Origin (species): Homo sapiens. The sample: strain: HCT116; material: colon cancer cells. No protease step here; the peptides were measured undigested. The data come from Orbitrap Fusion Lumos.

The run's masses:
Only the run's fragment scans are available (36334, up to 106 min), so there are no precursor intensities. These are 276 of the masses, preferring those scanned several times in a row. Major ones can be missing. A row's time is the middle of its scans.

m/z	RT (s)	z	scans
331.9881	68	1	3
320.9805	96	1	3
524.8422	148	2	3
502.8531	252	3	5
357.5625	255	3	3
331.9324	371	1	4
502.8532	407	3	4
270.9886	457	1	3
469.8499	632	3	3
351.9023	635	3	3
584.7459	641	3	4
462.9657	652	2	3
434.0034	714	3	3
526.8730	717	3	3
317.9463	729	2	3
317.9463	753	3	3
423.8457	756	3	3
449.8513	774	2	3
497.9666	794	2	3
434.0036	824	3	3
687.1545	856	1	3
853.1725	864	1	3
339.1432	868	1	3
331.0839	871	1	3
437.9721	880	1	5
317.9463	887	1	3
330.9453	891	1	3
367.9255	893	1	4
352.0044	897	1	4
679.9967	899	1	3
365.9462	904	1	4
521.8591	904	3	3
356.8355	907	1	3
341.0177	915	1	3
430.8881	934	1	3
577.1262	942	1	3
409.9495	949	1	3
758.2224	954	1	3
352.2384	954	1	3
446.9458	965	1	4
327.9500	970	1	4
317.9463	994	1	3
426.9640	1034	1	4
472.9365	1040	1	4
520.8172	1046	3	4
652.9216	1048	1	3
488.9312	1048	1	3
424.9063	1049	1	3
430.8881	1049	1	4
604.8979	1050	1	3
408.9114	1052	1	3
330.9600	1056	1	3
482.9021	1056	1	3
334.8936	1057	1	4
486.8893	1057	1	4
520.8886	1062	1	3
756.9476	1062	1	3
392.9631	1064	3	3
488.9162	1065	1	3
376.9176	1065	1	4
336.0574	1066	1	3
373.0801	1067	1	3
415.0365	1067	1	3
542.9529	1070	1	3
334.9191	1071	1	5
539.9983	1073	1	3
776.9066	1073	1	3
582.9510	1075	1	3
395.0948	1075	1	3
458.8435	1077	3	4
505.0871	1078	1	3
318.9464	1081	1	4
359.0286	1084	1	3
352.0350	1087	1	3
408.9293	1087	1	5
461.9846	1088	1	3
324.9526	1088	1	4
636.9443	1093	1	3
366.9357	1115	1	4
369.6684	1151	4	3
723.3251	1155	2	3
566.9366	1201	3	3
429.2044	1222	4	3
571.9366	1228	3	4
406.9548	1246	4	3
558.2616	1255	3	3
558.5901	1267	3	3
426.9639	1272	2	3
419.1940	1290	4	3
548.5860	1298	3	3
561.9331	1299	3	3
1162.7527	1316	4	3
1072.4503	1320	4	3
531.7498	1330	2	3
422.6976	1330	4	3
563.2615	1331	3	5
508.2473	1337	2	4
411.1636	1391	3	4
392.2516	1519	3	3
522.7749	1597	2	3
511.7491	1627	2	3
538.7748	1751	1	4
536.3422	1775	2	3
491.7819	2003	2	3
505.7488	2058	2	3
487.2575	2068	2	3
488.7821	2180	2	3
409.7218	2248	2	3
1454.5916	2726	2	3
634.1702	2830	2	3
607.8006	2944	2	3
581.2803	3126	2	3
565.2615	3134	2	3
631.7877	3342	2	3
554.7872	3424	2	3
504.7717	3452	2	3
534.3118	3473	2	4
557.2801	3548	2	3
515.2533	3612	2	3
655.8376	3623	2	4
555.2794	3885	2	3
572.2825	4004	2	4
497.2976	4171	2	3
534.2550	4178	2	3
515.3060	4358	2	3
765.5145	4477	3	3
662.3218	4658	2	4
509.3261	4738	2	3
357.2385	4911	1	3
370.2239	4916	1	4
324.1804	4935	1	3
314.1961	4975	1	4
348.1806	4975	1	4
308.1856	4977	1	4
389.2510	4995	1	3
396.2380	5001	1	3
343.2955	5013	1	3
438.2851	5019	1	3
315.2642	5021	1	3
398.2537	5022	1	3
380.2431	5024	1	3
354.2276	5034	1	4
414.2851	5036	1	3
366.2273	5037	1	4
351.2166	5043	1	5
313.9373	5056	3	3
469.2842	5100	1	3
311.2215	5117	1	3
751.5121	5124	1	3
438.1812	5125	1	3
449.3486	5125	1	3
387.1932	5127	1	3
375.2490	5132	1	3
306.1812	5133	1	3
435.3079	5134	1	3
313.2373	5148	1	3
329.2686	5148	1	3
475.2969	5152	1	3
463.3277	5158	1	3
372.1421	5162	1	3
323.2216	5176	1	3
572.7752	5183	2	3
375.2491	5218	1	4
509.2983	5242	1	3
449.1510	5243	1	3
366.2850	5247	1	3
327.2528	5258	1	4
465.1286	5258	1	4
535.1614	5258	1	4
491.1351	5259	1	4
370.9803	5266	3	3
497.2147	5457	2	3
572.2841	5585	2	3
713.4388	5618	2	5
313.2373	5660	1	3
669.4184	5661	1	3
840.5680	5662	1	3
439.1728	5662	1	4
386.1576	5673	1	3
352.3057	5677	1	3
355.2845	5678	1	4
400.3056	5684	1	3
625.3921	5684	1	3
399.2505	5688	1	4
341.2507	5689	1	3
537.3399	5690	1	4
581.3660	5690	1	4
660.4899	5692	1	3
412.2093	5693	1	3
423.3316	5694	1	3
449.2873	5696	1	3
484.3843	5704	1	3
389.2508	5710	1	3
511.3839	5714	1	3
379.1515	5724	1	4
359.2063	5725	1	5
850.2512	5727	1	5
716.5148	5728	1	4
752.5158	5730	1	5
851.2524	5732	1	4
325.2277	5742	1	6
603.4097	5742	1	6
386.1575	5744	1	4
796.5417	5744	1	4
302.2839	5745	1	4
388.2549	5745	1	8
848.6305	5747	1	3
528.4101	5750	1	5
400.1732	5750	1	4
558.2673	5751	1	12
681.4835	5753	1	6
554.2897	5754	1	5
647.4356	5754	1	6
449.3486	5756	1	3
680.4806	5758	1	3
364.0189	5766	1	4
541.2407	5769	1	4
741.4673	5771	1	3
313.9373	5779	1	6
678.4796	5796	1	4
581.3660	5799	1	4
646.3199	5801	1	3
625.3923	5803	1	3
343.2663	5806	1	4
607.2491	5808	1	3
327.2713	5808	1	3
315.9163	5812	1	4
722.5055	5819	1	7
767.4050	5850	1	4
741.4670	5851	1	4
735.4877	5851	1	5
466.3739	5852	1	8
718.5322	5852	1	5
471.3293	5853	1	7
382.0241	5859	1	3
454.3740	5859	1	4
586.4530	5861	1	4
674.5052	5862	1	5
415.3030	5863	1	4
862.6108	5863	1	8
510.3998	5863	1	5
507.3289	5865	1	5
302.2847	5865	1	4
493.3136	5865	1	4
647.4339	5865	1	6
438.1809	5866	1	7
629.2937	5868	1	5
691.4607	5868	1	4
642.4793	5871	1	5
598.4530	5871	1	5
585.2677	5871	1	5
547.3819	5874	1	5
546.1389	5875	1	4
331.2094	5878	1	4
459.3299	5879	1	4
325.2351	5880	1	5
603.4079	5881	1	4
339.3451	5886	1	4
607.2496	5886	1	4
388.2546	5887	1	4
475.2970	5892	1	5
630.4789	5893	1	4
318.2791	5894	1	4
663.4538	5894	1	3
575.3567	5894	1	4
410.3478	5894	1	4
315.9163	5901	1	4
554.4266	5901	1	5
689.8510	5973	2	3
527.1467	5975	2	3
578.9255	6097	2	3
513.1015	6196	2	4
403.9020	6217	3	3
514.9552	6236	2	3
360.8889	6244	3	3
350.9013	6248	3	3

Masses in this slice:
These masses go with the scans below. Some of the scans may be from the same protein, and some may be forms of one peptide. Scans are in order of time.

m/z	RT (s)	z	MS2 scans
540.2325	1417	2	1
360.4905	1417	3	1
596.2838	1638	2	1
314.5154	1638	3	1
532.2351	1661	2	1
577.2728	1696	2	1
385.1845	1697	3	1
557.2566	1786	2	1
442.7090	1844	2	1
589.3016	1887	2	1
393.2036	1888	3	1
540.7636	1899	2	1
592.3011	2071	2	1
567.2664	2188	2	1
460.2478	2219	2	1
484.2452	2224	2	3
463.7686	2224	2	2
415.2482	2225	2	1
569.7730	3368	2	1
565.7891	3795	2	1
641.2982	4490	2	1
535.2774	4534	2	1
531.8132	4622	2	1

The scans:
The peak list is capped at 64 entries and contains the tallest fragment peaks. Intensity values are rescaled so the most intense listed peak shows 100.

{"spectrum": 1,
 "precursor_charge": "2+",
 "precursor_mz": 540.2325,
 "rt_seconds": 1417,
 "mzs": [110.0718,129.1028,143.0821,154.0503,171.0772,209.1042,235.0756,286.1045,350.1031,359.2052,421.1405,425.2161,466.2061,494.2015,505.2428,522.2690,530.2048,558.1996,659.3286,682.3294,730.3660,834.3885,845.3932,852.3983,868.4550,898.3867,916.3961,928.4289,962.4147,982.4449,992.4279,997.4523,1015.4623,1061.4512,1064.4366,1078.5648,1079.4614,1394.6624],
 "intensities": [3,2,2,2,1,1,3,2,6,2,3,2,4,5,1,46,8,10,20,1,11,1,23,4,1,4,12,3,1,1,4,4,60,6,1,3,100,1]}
Best match: SM(+15.99)DAHPSRY 99%
Labelled peaks: p (1079.4614), y4 (522.2690), y7 (845.3932), y5 (659.3286), y6 (730.3660), b5 (558.1996), a5 (530.2048), b3 (350.1031), b5-CH4SO (494.2015), y8 (992.4279), b8 (898.3867), b4 (421.1405), Imm-H (110.0718), b2 (235.0756), y8-CH4SO (928.4289), b3-CH4SO (286.1045), y3 (425.2161), b2-CH4SO (171.0772), b8-CH4SO (834.3885), y4-NH3 (505.2428)

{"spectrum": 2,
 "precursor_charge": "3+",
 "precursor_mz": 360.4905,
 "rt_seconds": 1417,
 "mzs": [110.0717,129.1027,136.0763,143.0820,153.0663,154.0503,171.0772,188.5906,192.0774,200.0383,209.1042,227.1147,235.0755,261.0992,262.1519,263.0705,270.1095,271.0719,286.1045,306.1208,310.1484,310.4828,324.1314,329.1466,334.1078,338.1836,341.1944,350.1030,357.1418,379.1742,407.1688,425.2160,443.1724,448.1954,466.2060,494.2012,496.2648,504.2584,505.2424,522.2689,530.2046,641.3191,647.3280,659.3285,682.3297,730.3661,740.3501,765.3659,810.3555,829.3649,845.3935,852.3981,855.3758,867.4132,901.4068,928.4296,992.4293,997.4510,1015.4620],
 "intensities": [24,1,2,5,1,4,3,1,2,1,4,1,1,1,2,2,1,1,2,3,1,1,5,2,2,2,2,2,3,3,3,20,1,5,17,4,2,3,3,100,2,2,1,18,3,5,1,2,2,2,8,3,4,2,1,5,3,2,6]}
Same neutral mass as scan 1, at another charge and at about the same time. The peaks in common include that scan's b2, b3, y3, y4, y5, y6, y7 and y8.
Best match: SM(+15.99)DAHPSRY 99%
Labelled peaks: y4 (522.2689), Imm-H (110.0717), y3 (425.2160), y5 (659.3285), y7 (845.3935), y6 (730.3661), y8-CH4SO (928.4296), int DAH (324.1314), b5-CH4SO (494.2012), int AH (209.1042), y4-NH3 (505.2424), b4-CH4SO (357.1418), b2-CH4SO (171.0772), y4-H2O (504.2584), y8 (992.4293), int PSR (341.1944), b3 (350.1030), b3-CH4SO (286.1045), y5-H2O (641.3191), Imm-Y (136.0763), int M(+15.99)D (263.0705), y2 (338.1836), int M(+15.99)DA (334.1078), b2 (235.0755)

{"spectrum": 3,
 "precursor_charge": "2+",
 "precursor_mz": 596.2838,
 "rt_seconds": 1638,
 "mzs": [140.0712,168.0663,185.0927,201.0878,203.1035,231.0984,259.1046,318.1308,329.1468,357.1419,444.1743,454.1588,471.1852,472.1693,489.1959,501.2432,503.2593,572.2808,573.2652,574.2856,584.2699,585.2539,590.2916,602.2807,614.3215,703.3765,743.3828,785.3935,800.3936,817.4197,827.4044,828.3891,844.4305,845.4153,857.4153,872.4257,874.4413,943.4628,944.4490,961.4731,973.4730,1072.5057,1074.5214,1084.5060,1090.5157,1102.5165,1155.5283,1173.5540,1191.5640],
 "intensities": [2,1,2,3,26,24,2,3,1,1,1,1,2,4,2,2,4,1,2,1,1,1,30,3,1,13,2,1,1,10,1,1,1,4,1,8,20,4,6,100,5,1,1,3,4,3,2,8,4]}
Best match: TESGNISRQEA 99%
Labelled peaks: y9 (961.4731), y5 (590.2916), a2 (203.1035), b2 (231.0984), y8 (874.4413), y6 (703.3765), y7 (817.4197), y9-NH3 (944.4490), b9 (973.4730), y9-H2O (943.4628), y4 (503.2593), b8 (845.4153), y10 (1090.5157), b5-NH3 (472.1693), p (1191.5640), b3 (318.1308), b10 (1102.5165), b10-H2O (1084.5060), b6 (602.2807), y2-H2O (201.0878), b5 (489.1959), int SGN (259.1046), int SRQE (501.2432), y5-NH3 (573.2652), b5-H2O (471.1852), b6-NH3 (585.2539), y8-NH3 (857.4153), b4-H2O (357.1419), b6-H2O (584.2699), a10 (1074.5214), y3-H2O (329.1468), a6 (574.2856), y10-H2O (1072.5057), y5-H2O (572.2808), b8-NH3 (828.3891), b8-H2O (827.4044), y7-NH3 (800.3936)

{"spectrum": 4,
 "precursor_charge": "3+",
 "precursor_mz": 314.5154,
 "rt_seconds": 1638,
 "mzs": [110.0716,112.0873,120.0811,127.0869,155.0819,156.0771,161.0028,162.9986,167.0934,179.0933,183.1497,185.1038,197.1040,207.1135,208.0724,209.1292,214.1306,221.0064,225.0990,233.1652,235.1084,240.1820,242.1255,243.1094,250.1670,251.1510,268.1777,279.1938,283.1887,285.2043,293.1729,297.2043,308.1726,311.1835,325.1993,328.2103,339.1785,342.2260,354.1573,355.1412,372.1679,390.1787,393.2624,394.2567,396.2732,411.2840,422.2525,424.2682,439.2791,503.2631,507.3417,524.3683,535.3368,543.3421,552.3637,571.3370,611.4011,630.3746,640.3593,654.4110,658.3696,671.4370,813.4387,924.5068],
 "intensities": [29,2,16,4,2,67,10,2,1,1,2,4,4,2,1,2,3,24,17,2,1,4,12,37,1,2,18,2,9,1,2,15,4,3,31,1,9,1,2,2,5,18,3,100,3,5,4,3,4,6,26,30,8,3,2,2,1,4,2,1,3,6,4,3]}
Best match: KRGPLFSH 99%
Labelled peaks: y1 (156.0771), y2 (243.1094), b3-NH3 (325.1993), a5 (524.3683), Imm-H (110.0716), b2-NH3 (268.1777), y3 (390.1787), y2-H2O (225.0990), Imm-F (120.0811), b5-NH3 (535.3368), y4 (503.2631), a4 (411.2840), y3-H2O (372.1679), int GP-CO (127.0869), y7 (813.4387), b4-NH3 (422.2525), b4 (439.2791), int RGPL (424.2682), int RGP (311.1835), int RG (214.1306), b5 (552.3637), int GP (155.0819), int FS-CO (207.1135), Imm-R-NH3 (112.0873), b3 (342.2260), int FS (235.1084), b2 (285.2043)

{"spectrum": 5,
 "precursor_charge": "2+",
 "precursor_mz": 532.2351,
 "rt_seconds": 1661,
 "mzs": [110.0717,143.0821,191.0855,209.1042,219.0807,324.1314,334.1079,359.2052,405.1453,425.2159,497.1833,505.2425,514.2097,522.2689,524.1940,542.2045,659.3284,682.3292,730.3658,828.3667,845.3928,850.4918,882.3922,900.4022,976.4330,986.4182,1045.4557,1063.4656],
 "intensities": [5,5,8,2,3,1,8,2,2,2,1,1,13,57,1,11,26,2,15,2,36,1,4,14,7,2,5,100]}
Against scan 2, this peptide measures about 15.99 Da lighter. Shared peaks include scan 2's y3, y4, y5, y6 and y7. Shifted by that mass: scan 2's b2 to 219.0807, b3 to 334.1079, y8 to 976.4330.
Best match: SMDAHPSRY 99%
Labelled peaks: p (1063.4656), y4 (522.2689), y7 (845.3928), y5 (659.3284), y6 (730.3658), a5 (514.2097), b5 (542.2045), b3 (334.1079), a2 (191.0855), y8 (976.4330), Imm-H (110.0717), b8 (882.3922), b2 (219.0807), int AH (209.1042), b4 (405.1453), y7-NH3 (828.3667), y3 (425.2159), int DAH (324.1314), y4-NH3 (505.2425), b5-H2O (524.1940)

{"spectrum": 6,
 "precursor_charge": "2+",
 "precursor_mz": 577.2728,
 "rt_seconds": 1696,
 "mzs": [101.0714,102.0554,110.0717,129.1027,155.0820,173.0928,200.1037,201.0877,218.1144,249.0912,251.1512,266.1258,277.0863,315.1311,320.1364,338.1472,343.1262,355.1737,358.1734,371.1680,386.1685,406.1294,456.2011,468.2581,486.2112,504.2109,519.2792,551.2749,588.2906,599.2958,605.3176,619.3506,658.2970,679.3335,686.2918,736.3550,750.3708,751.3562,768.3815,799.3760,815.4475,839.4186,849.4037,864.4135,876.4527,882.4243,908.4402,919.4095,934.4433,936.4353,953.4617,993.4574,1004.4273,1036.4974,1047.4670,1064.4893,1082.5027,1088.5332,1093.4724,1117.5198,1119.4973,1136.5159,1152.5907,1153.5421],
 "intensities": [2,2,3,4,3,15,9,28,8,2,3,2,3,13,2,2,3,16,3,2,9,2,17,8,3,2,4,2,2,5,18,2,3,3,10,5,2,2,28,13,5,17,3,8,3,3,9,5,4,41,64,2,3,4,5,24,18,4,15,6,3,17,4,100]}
Best match: AENAYHIHQA 99%
Labelled peaks: p (1153.5421), y8 (953.4617), b8 (936.4353), y6 (768.3815), b2 (201.0877), b9 (1064.4893), y5 (605.3176), y9 (1082.5027), y7 (839.4186), y3 (355.1737), a2 (173.0928), b7 (799.3760), b3 (315.1311), b6 (686.2918), y2-H2O (200.1037), a8 (908.4402), b4 (386.1685), y2 (218.1144), y4 (468.2581), b9-NH3 (1047.4670), b8-NH3 (919.4095), a9 (1036.4974), a6 (658.2970), int NAYH (486.2112), Imm-H (110.0717), int HI (251.1512), a4 (358.1734), y6-NH3 (751.3562), y3-NH3 (338.1472), Imm-E (102.0554), y5-NH3 (588.2906), int HQ (266.1258), Imm-Q (101.0714), int YHIH (551.2749)

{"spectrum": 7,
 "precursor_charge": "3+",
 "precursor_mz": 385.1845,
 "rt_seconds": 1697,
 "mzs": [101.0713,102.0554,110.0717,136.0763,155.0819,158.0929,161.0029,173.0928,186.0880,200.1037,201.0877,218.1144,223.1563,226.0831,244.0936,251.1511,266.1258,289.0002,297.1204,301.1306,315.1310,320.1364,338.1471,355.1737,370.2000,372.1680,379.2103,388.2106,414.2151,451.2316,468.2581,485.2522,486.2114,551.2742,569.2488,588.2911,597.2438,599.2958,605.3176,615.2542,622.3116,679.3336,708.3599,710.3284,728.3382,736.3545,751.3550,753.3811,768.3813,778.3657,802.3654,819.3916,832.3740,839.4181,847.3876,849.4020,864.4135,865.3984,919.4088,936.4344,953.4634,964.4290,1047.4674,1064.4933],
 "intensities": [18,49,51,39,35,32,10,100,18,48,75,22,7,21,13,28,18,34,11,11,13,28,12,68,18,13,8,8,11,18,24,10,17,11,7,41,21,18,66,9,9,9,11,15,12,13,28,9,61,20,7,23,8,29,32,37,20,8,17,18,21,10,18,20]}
The same neutral mass as scan 6, at another charge and at about the same time. The peaks in common include scan 6's b9, y2, y3, y4, y5, y6, y7 and y8.
Best match: AENAYHIHQA 99%
Labelled peaks: a2 (173.0928), b2 (201.0877), y3 (355.1737), y5 (605.3176), y6 (768.3813), Imm-H (110.0717), Imm-E (102.0554), y2-H2O (200.1037), y5-NH3 (588.2911), Imm-Y (136.0763), int NA-CO (158.0929), y7 (839.4181), y6-NH3 (751.3550), int HI (251.1511), y4 (468.2581), y2 (218.1144), int EN-H2O (226.0831), y8 (953.4634), b9 (1064.4933), y4-NH3 (451.2316), int HQ (266.1258), int NA (186.0880), Imm-Q (101.0713), b9-NH3 (1047.4674), b8 (936.4344), b8-NH3 (919.4088), int NAYH (486.2114), int AYH (372.1680), int EN (244.0936), b3 (315.1310), y3-NH3 (338.1471), int YHIH (551.2742), int YH (301.1306), b3-H2O (297.1204), int YHI (414.2151), int AYHI (485.2522), int IHQ (379.2103), int HIH (388.2106), int HI-CO (223.1563)

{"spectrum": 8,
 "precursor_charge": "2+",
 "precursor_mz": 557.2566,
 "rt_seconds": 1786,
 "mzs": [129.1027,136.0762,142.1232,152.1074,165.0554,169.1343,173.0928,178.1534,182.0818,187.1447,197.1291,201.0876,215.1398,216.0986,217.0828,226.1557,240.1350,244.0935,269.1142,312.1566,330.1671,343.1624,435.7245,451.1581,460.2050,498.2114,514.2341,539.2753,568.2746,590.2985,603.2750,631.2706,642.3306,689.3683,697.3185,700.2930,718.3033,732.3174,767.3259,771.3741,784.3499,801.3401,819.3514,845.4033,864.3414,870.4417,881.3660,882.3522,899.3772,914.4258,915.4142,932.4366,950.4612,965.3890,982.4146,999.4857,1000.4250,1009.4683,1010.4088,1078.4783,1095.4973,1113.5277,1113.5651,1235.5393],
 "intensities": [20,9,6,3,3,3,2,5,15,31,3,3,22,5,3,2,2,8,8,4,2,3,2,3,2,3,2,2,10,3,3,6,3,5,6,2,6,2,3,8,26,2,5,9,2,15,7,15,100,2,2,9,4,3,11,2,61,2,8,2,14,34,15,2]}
Best match: LTDSEKGNSY 99%
Labelled peaks: y8 (899.3772), y9 (1000.4250), a2 (187.1447), y7 (784.3499), b2 (215.1398), y1 (182.0818), y8-NH3 (882.3522), y9-H2O (982.4146), y5 (568.2746), b9 (932.4366), b8 (845.4033), Imm-Y (136.0762), y2 (269.1142), y8-H2O (881.3660), y6 (697.3185), b3-H2O (312.1566), y7-NH3 (767.3259), b2-H2O (197.1291), int TD (217.0828), b9-H2O (914.4258), b3 (330.1671), b9-NH3 (915.4142), int DSEK (460.2050)

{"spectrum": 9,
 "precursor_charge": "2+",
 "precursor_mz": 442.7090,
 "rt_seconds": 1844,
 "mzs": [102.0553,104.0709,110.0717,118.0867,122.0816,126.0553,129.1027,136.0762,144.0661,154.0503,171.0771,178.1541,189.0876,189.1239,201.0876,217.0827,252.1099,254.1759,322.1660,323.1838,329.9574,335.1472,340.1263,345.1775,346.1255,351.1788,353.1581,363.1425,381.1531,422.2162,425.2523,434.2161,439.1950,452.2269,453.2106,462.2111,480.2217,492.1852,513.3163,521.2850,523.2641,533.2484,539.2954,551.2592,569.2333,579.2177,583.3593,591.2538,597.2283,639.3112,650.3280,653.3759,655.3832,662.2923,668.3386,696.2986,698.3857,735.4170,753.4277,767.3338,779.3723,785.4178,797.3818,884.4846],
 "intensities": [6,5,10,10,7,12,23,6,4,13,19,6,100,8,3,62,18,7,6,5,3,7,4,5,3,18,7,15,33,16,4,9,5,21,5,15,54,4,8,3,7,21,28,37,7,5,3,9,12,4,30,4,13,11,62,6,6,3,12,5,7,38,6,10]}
Best match: SEEGGHVAV 99%
Labelled peaks: a2 (189.0876), b2 (217.0827), y7 (668.3386), int EGGH (381.1531), y7-H2O (650.3280), y6 (539.2954), int GGH (252.1099), int GGHV (351.1788), b6 (597.2283), y1 (118.0867), Imm-H (110.0717), y2 (189.1239), a6 (569.2333), y8-H2O (779.3723), Imm-E (102.0553), y8 (797.3818), b7 (696.2986), b8 (767.3338), b6-H2O (579.2177), y4 (425.2523), b3 (346.1255)

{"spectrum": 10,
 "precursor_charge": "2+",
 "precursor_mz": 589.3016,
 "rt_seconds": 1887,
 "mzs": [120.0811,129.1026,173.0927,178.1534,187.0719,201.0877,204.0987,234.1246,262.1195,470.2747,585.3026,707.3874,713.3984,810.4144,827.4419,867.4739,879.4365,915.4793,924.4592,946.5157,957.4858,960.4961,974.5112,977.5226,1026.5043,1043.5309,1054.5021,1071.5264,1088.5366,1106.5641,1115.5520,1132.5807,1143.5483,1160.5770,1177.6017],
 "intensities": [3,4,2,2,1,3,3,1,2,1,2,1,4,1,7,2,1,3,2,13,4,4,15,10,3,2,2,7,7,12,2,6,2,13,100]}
Best match: AEIRDKNFNA 99%
Labelled peaks: p (1177.6017), b8 (974.5112), a8 (946.5157), y9 (1106.5641), y8 (977.5226), b7 (827.4419), b9-NH3 (1071.5264), b8-NH3 (957.4858), b6 (713.3984), y8-NH3 (960.4961), Imm-F (120.0811), b2 (201.0877), y2 (204.0987), a2 (173.0927), b5 (585.3026), y2-NH3 (187.0719), b7-NH3 (810.4144), b4 (470.2747)

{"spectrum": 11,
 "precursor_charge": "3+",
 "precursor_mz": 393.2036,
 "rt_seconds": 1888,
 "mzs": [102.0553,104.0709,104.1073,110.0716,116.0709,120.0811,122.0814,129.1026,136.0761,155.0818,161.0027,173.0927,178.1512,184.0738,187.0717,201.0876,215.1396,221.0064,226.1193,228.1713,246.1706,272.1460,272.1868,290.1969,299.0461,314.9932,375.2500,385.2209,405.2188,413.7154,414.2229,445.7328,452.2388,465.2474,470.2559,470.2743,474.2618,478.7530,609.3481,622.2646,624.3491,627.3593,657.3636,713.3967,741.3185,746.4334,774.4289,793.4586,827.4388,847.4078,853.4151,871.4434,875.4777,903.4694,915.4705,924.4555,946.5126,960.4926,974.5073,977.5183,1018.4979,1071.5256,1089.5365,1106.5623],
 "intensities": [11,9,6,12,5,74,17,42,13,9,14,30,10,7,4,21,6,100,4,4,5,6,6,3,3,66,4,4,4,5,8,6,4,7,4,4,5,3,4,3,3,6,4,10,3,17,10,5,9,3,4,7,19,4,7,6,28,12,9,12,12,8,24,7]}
The same neutral mass as scan 10, in a different charge state and at about the same time. Recurring here: that scan's b2, b4, b6, b7, b8, y8 and y9.
Best match: AEIRDKNFNA 99%
Labelled peaks: Imm-F (120.0811), a2 (173.0927), a8 (946.5126), y9-NH3 (1089.5365), b2 (201.0876), y8-NH3 (960.4926), y8 (977.5183), Imm-E (102.0553), b6 (713.3967), b8 (974.5073), b7 (827.4388), b7(2+) (414.2229), b9-NH3 (1071.5256), y9 (1106.5623), int IRD (385.2209), y2-NH3 (187.0717), b4 (470.2743), b7-H2O(2+) (405.2188), y7-NH3 (847.4078), b8-H2O(2+) (478.7530)

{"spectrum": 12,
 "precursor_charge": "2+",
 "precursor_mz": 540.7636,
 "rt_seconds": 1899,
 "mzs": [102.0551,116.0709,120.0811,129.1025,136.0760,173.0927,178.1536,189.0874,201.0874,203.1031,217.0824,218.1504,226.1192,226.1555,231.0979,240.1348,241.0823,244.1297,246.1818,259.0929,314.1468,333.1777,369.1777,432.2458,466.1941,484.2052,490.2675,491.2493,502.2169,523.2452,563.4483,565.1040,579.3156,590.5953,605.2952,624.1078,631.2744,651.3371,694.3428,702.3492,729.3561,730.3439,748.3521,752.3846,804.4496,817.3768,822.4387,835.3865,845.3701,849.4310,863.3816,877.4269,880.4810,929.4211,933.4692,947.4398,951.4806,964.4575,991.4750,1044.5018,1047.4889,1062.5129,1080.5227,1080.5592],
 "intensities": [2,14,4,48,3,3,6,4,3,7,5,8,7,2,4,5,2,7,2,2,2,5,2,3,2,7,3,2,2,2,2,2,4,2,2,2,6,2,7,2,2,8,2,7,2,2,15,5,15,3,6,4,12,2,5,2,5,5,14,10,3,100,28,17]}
Best match: EEKDFVDKA 99%
Labelled peaks: p (1080.5227), b7-H2O (845.3701), y7 (822.4387), b8 (991.4750), b6-H2O (730.3439), y2 (218.1504), b4-H2O (484.2052), y6 (694.3428), b5-H2O (631.2744), b7 (863.3816), y8 (951.4806), y8-H2O (933.4692), y3 (333.1777), a7 (835.3865), y5 (579.3156), a2 (231.0979), Imm-F (120.0811), y4 (432.2458), int KDFV (490.2675), b3-H2O (369.1777), b2-H2O (241.0823), b2 (259.0929), b4 (502.2169), a1 (102.0551), b6 (748.3521)

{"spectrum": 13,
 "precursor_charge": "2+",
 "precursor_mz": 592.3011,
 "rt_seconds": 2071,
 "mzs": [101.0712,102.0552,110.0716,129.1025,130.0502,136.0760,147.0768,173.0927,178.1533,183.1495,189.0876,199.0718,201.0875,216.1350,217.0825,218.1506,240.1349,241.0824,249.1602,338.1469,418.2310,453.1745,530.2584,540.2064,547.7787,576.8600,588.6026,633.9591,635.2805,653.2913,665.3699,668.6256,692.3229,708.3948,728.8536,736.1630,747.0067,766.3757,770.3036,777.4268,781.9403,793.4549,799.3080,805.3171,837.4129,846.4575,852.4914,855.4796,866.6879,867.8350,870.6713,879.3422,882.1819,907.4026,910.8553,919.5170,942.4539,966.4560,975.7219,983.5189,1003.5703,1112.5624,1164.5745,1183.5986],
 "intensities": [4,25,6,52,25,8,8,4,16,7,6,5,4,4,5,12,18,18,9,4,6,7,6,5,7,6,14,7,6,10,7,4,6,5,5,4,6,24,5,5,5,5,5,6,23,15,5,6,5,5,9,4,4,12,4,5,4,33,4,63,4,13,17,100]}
Best match: AEHDSILAEKA 99%
Labelled peaks: p (1183.5986), y9 (983.5189), b9 (966.4560), Imm-E (102.0552), b7 (766.3757), b8 (837.4129), y8 (846.4575), y10 (1112.5624), y2 (218.1506), b6 (653.2913), b4 (453.1745), b10(2+) (547.7787), b6-H2O (635.2805), Imm-H (110.0716), y4 (418.2310), b5 (540.2064), b2 (201.0875), b3 (338.1469), a2 (173.0927)

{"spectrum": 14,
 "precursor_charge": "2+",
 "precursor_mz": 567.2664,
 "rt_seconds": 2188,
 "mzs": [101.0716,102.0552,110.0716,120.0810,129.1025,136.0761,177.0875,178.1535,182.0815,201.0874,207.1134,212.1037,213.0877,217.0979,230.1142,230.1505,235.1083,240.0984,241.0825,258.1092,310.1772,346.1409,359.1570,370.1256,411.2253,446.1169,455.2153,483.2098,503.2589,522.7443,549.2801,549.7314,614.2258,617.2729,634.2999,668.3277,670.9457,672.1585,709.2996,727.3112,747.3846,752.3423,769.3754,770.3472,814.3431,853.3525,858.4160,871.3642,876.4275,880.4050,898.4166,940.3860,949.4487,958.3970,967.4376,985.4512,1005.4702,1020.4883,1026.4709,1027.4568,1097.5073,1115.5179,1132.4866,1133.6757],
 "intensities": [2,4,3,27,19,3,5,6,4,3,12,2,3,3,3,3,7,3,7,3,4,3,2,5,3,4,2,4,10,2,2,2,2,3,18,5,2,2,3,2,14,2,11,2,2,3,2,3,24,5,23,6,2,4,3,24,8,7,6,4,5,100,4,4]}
Best match: QEELMRQEA 99%
Labelled peaks: y7 (876.4275), b7-NH3 (898.4166), y5 (634.2999), y6 (747.3846), b6-H2O (769.3754), y4 (503.2589), y8 (1005.4702), b2-NH3 (241.0825), b8-H2O (1026.4709), b3-NH3 (370.1256), b8-NH3 (1027.4568), b4-NH3 (483.2098), Imm-E (102.0552), b2-H2O (240.0984), y2-H2O (201.0874), a2 (230.1142), b2 (258.1092), y5-NH3 (617.2729), b8(2+) (522.7443), b6-NH3 (770.3472), a1 (101.0716), y7-H2O (858.4160), a3 (359.1570)

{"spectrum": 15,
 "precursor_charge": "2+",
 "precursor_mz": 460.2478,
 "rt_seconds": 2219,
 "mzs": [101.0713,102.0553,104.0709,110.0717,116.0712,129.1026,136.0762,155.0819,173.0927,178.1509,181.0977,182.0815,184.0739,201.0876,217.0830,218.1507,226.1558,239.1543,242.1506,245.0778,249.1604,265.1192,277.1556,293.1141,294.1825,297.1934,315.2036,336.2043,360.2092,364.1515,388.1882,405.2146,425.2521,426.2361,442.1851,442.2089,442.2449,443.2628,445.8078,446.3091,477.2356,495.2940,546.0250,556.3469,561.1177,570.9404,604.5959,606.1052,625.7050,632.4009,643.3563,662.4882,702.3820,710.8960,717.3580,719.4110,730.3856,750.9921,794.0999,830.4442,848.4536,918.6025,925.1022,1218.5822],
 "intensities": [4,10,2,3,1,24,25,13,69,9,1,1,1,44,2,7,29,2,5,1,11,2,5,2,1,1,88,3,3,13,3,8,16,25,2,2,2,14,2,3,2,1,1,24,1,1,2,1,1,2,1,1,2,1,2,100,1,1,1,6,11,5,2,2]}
Best match: AEYLQPKA 99%
Labelled peaks: y6 (719.4110), y3 (315.2036), a2 (173.0927), b2 (201.0876), int PK (226.1558), y4-NH3 (426.2361), Imm-Y (136.0762), y5 (556.3469), y4-H2O (425.2521), y4 (443.2628), b3 (364.1515), y7 (848.4536), int YL-CO (249.1604), Imm-E (102.0553), int YLQ (405.2146), y2 (218.1507), b7 (830.4442), int YL (277.1556), int LQ (242.1506), Imm-Q (101.0713), y6(2+) (360.2092), int EY (293.1141), b4 (477.2356), y6-NH3 (702.3820), int EY-CO (265.1192), y3-H2O (297.1934)

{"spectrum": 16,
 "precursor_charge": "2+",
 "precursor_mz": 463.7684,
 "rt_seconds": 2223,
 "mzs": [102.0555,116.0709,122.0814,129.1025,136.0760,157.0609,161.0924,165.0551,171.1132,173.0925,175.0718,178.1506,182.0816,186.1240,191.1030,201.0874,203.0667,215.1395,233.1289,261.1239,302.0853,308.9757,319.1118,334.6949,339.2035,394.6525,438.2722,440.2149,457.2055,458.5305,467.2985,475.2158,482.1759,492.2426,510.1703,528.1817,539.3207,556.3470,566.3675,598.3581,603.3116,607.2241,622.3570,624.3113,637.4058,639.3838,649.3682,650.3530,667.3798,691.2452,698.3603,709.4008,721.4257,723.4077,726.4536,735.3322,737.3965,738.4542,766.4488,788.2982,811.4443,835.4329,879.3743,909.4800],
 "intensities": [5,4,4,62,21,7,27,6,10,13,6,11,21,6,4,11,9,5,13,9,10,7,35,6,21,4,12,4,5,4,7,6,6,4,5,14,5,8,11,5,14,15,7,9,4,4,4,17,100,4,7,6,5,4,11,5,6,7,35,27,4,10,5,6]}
Best match: AEKPLQVAA 98%
Labelled peaks: b6 (667.3798), b7 (766.4488), y2 (161.0924), int PLQ (339.2035), b6-NH3 (650.3530), a2 (173.0925), int PLQV (438.2722), y7 (726.4536), b2 (201.0874), int KPLQ (467.2985), a7 (738.4542), y6 (598.3581), b5 (539.3207), Imm-E (102.0555), a6 (639.3838), b6-H2O (649.3682)

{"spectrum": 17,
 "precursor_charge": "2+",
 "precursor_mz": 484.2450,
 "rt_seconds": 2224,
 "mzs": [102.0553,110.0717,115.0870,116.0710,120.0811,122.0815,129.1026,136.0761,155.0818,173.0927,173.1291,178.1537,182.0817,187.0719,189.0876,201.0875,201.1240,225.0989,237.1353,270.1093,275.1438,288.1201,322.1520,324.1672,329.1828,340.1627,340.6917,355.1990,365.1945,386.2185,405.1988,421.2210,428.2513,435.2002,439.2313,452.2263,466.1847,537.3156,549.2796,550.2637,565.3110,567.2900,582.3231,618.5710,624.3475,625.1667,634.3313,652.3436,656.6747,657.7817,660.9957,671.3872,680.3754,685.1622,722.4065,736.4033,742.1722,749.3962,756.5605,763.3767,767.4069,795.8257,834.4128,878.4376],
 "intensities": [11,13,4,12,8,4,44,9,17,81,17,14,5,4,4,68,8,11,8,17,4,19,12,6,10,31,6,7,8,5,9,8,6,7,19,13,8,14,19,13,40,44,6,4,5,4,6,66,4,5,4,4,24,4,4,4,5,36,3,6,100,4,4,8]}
Best match: AESIQVHSP 99%
Labelled peaks: y7 (767.4069), a2 (173.0927), b2 (201.0875), y5 (567.2900), y7-H2O (749.3962), y3 (340.1627), y6 (680.3754), y4 (439.2313), y5-H2O (549.2796), b3 (288.1201), int SI-CO (173.1291), b3-H2O (270.1093), y5-NH3 (550.2637), int QVHS (452.2263), Imm-H (110.0717), y3-H2O (322.1520), y1 (116.0710), Imm-E (102.0553), int HS (225.0989), int SIQ (329.1828), int VH (237.1353), int SI (201.1240), int QVH (365.1945), y4-H2O (421.2210), y8-H2O (878.4376), int VHS (324.1672), int SIQV (428.2513), y6(2+) (340.6917), y5-H2O(2+) (275.1438), b8-H2O (834.4128)

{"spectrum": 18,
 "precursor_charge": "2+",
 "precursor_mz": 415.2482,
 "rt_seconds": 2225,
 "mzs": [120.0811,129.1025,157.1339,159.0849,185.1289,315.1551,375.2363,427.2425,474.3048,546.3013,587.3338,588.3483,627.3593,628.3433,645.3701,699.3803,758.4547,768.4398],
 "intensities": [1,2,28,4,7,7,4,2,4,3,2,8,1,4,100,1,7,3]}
Best match: ALGNVRTV 99%
Labelled peaks: y6 (645.3701), a2 (157.1339), y5 (588.3483), b2 (185.1289), y7 (758.4547), y4 (474.3048), y6-NH3 (628.3433), y3 (375.2363), int GNVR (427.2425), y6-H2O (627.3593)

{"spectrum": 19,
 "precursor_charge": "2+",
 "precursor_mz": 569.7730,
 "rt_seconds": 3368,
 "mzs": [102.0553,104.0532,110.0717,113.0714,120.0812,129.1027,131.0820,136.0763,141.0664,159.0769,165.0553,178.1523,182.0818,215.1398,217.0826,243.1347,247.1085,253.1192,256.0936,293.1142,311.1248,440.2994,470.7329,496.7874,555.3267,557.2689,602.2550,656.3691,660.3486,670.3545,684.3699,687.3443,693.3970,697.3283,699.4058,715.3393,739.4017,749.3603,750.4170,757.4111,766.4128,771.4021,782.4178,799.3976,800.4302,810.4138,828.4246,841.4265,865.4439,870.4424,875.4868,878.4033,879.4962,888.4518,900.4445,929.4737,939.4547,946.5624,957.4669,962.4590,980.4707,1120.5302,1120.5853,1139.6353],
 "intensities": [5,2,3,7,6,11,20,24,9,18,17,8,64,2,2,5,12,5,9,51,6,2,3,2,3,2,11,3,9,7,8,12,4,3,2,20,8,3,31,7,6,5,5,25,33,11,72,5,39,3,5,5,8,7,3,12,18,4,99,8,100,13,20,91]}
Best match: GTDDGRLLEY 99%
Labelled peaks: y8 (980.4707), b9 (957.4669), b8 (828.4246), y1 (182.0818), y2-H2O (293.1142), y7 (865.4439), a8 (800.4302), y6 (750.4170), Imm-Y (136.0763), a2 (131.0820), b7 (715.3393), b2 (159.0769), b9-H2O (939.4547), a7 (687.3443), a9 (929.4737), b8-H2O (810.4138), b6 (602.2550), b2-H2O (141.0664), b3-H2O (256.0936), y8-H2O (962.4590), y2 (311.1248), int LE (243.1347), Imm-E (102.0553), y5 (693.3970), b7-H2O (697.3283), int TD (217.0826), int GRLL (440.2994), int LE-CO (215.1398)

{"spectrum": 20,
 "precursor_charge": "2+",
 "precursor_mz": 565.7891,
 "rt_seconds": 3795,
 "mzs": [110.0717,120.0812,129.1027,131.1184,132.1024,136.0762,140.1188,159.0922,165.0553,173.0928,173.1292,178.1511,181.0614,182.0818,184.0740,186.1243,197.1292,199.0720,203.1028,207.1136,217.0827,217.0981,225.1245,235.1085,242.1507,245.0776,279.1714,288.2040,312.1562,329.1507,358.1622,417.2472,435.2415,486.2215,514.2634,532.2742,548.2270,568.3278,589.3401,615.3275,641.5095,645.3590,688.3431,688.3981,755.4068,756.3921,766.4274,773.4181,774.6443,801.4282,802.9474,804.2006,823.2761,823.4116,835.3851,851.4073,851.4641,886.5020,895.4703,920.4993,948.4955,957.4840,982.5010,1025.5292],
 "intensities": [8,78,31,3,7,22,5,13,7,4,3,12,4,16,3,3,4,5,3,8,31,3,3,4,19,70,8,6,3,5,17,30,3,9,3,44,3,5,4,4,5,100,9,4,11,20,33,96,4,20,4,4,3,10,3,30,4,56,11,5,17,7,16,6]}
Best match: DELQIDERL 99%
Labelled peaks: y5 (645.3590), y6 (773.4181), b2 (245.0776), y7 (886.5020), y4 (532.2742), a2 (217.0827), y3 (417.2472), y6-NH3 (756.3921), int LQ (242.1507), b3 (358.1622), y6-H2O (755.4068), b4 (486.2215), y1 (132.1024), y2 (288.2040), y7-NH3(2+) (435.2415), y4-H2O (514.2634)

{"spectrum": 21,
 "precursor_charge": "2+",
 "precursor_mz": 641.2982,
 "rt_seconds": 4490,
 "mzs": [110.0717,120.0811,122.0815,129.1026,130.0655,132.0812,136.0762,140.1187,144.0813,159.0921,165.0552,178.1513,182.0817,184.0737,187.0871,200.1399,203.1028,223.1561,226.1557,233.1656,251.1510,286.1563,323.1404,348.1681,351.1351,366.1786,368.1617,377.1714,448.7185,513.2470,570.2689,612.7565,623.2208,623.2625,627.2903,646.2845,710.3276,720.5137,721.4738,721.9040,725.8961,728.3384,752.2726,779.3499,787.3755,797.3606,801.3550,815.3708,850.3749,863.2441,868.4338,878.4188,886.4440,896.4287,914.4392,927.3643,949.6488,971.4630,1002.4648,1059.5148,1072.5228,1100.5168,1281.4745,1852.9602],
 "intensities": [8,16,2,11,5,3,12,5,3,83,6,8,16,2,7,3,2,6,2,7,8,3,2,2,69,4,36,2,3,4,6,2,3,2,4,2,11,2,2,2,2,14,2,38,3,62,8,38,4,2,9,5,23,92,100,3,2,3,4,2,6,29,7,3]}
Best match: HIDFGGTSVWY 99%
Labelled peaks: b9 (914.4392), b9-H2O (896.4287), Imm-W (159.0921), b8-H2O (797.3606), b8 (815.3708), y2 (368.1617), b10 (1100.5168), a9 (886.4440), y1 (182.0817), Imm-F (120.0811), b7 (728.3384), Imm-Y (136.0762), b7-H2O (710.3276), Imm-H (110.0717), b2 (251.1510), a2 (223.1561), a10 (1072.5228), b5 (570.2689), b4 (513.2470), b6 (627.2903), b3 (366.1786), a8 (787.3755), int VW (286.1563), b9-H2O(2+) (448.7185), b3-H2O (348.1681)

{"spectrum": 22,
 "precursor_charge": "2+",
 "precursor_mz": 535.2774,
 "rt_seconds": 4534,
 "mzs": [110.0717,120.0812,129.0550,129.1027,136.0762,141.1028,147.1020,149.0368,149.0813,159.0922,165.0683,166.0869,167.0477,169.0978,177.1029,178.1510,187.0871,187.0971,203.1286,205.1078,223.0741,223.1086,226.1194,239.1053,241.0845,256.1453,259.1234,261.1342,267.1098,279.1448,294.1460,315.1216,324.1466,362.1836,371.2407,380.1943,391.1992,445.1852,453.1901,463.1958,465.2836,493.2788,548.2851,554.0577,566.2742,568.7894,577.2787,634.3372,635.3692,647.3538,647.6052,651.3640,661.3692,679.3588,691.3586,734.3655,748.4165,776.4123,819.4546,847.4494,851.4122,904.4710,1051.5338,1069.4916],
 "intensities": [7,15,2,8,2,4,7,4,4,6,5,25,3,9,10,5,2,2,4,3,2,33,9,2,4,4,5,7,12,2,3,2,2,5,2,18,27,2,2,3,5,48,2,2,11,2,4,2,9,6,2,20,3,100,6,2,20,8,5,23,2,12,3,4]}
Best match: HEIIWPAGF 99%
Labelled peaks: b5 (679.3588), b4 (493.2788), y2 (223.1086), y4 (391.1992), y1 (166.0869), b7 (847.4494), a5 (651.3640), a6 (748.4165), b3 (380.1943), Imm-F (120.0812), b8 (904.4710), b2 (267.1098), int PAG (226.1194), int PA (169.0978), b6 (776.4123), Imm-H (110.0717), Imm-W (159.0922), a7 (819.4546), a4 (465.2836), b3-H2O (362.1836), y5 (577.2787), int PA-CO (141.1028), y3 (294.1460)

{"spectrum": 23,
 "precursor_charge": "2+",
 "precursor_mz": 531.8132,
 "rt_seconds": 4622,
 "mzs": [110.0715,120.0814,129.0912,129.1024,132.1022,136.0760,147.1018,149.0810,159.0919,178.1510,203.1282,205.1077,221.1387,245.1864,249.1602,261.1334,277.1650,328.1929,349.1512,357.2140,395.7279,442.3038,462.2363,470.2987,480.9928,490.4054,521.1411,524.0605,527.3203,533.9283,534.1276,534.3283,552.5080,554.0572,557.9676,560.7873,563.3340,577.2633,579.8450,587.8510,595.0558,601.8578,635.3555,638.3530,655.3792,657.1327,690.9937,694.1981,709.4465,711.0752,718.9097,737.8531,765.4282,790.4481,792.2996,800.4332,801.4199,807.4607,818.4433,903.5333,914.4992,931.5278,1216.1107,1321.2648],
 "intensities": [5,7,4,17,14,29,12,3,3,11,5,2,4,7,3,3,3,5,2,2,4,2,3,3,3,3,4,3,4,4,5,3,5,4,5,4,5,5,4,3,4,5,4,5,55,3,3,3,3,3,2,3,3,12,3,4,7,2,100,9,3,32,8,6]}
Best match: KLDIGQYLL 99%
Labelled peaks: b7 (818.4433), b6 (655.3792), b8 (931.5278), Imm-Y (136.0760), y1 (132.1022), a7 (790.4481), a8 (903.5333), y2 (245.1864), b7-NH3 (801.4199), b6-NH3 (638.3530), b6(2+) (328.1929), b5 (527.3203), b7-H2O (800.4332), b4 (470.2987), int IGQY (462.2363), b8-NH3 (914.4992), int GQY (349.1512), b3 (357.2140), a4 (442.3038)

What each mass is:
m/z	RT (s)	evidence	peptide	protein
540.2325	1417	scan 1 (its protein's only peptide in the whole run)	SM(+15.99)DAHPSRY	AGO3 (or a close relative) (rests on one peptide)
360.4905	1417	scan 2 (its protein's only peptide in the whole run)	SM(+15.99)DAHPSRY	AGO3 (or a close relative) (rests on one peptide)
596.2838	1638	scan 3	TESGNISRQEA	NSUN2
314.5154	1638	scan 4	KRGPLFSH	SLC39A6
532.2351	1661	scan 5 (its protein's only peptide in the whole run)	SMDAHPSRY	AGO3 (or a close relative) (rests on one peptide)
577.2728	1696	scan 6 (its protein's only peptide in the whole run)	AENAYHIHQA	INO80 (rests on one peptide)
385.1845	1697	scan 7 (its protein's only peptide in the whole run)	AENAYHIHQA	INO80 (rests on one peptide)
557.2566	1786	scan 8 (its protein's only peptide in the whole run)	LTDSEKGNSY	RALGPS2 (rests on one peptide)
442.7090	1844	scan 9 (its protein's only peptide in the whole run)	SEEGGHVAV	PFKFB4 (rests on one peptide)
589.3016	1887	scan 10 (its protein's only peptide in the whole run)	AEIRDKNFNA	VPS33A (rests on one peptide)
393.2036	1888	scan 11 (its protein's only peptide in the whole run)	AEIRDKNFNA	VPS33A (rests on one peptide)
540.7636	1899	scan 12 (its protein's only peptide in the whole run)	EEKDFVDKA	ASH2L (rests on one peptide)
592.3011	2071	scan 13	AEHDSILAEKA	TARS1
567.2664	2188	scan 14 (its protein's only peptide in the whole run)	QEELMRQEA	WWTR1 (rests on one peptide)
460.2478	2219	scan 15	AEYLQPKA	TGFBR3
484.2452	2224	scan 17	AESIQVHSP	FAT1
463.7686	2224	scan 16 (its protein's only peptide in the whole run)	AEKPLQVAA	MYD88 (rests on one peptide)
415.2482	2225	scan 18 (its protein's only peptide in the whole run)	ALGNVRTV	ABCB8 (rests on one peptide)
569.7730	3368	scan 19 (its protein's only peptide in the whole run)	GTDDGRLLEY	APMAP (rests on one peptide)
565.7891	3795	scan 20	DELQIDERL	PHF8
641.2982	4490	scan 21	HIDFGGTSVWY	PHF8 (or a close relative)
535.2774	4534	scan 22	HEIIWPAGF	EP300
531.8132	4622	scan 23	KLDIGQYLL	FAT1

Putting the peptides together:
- Scans 17 and 23: 2 peptides of Protocadherin Fat 1 (FAT1, Q14517). These scans cover residues 2192-2200 and 3604-3612 of its 4588 residues.
- Scans 20 and 21: 2 peptides of Histone lysine demethylase PHF8 (PHF8, Q9UPP1). These scans cover residues 283-293 and 653-661 of its 1060 residues. 1 of the peptides could also come from a close relative.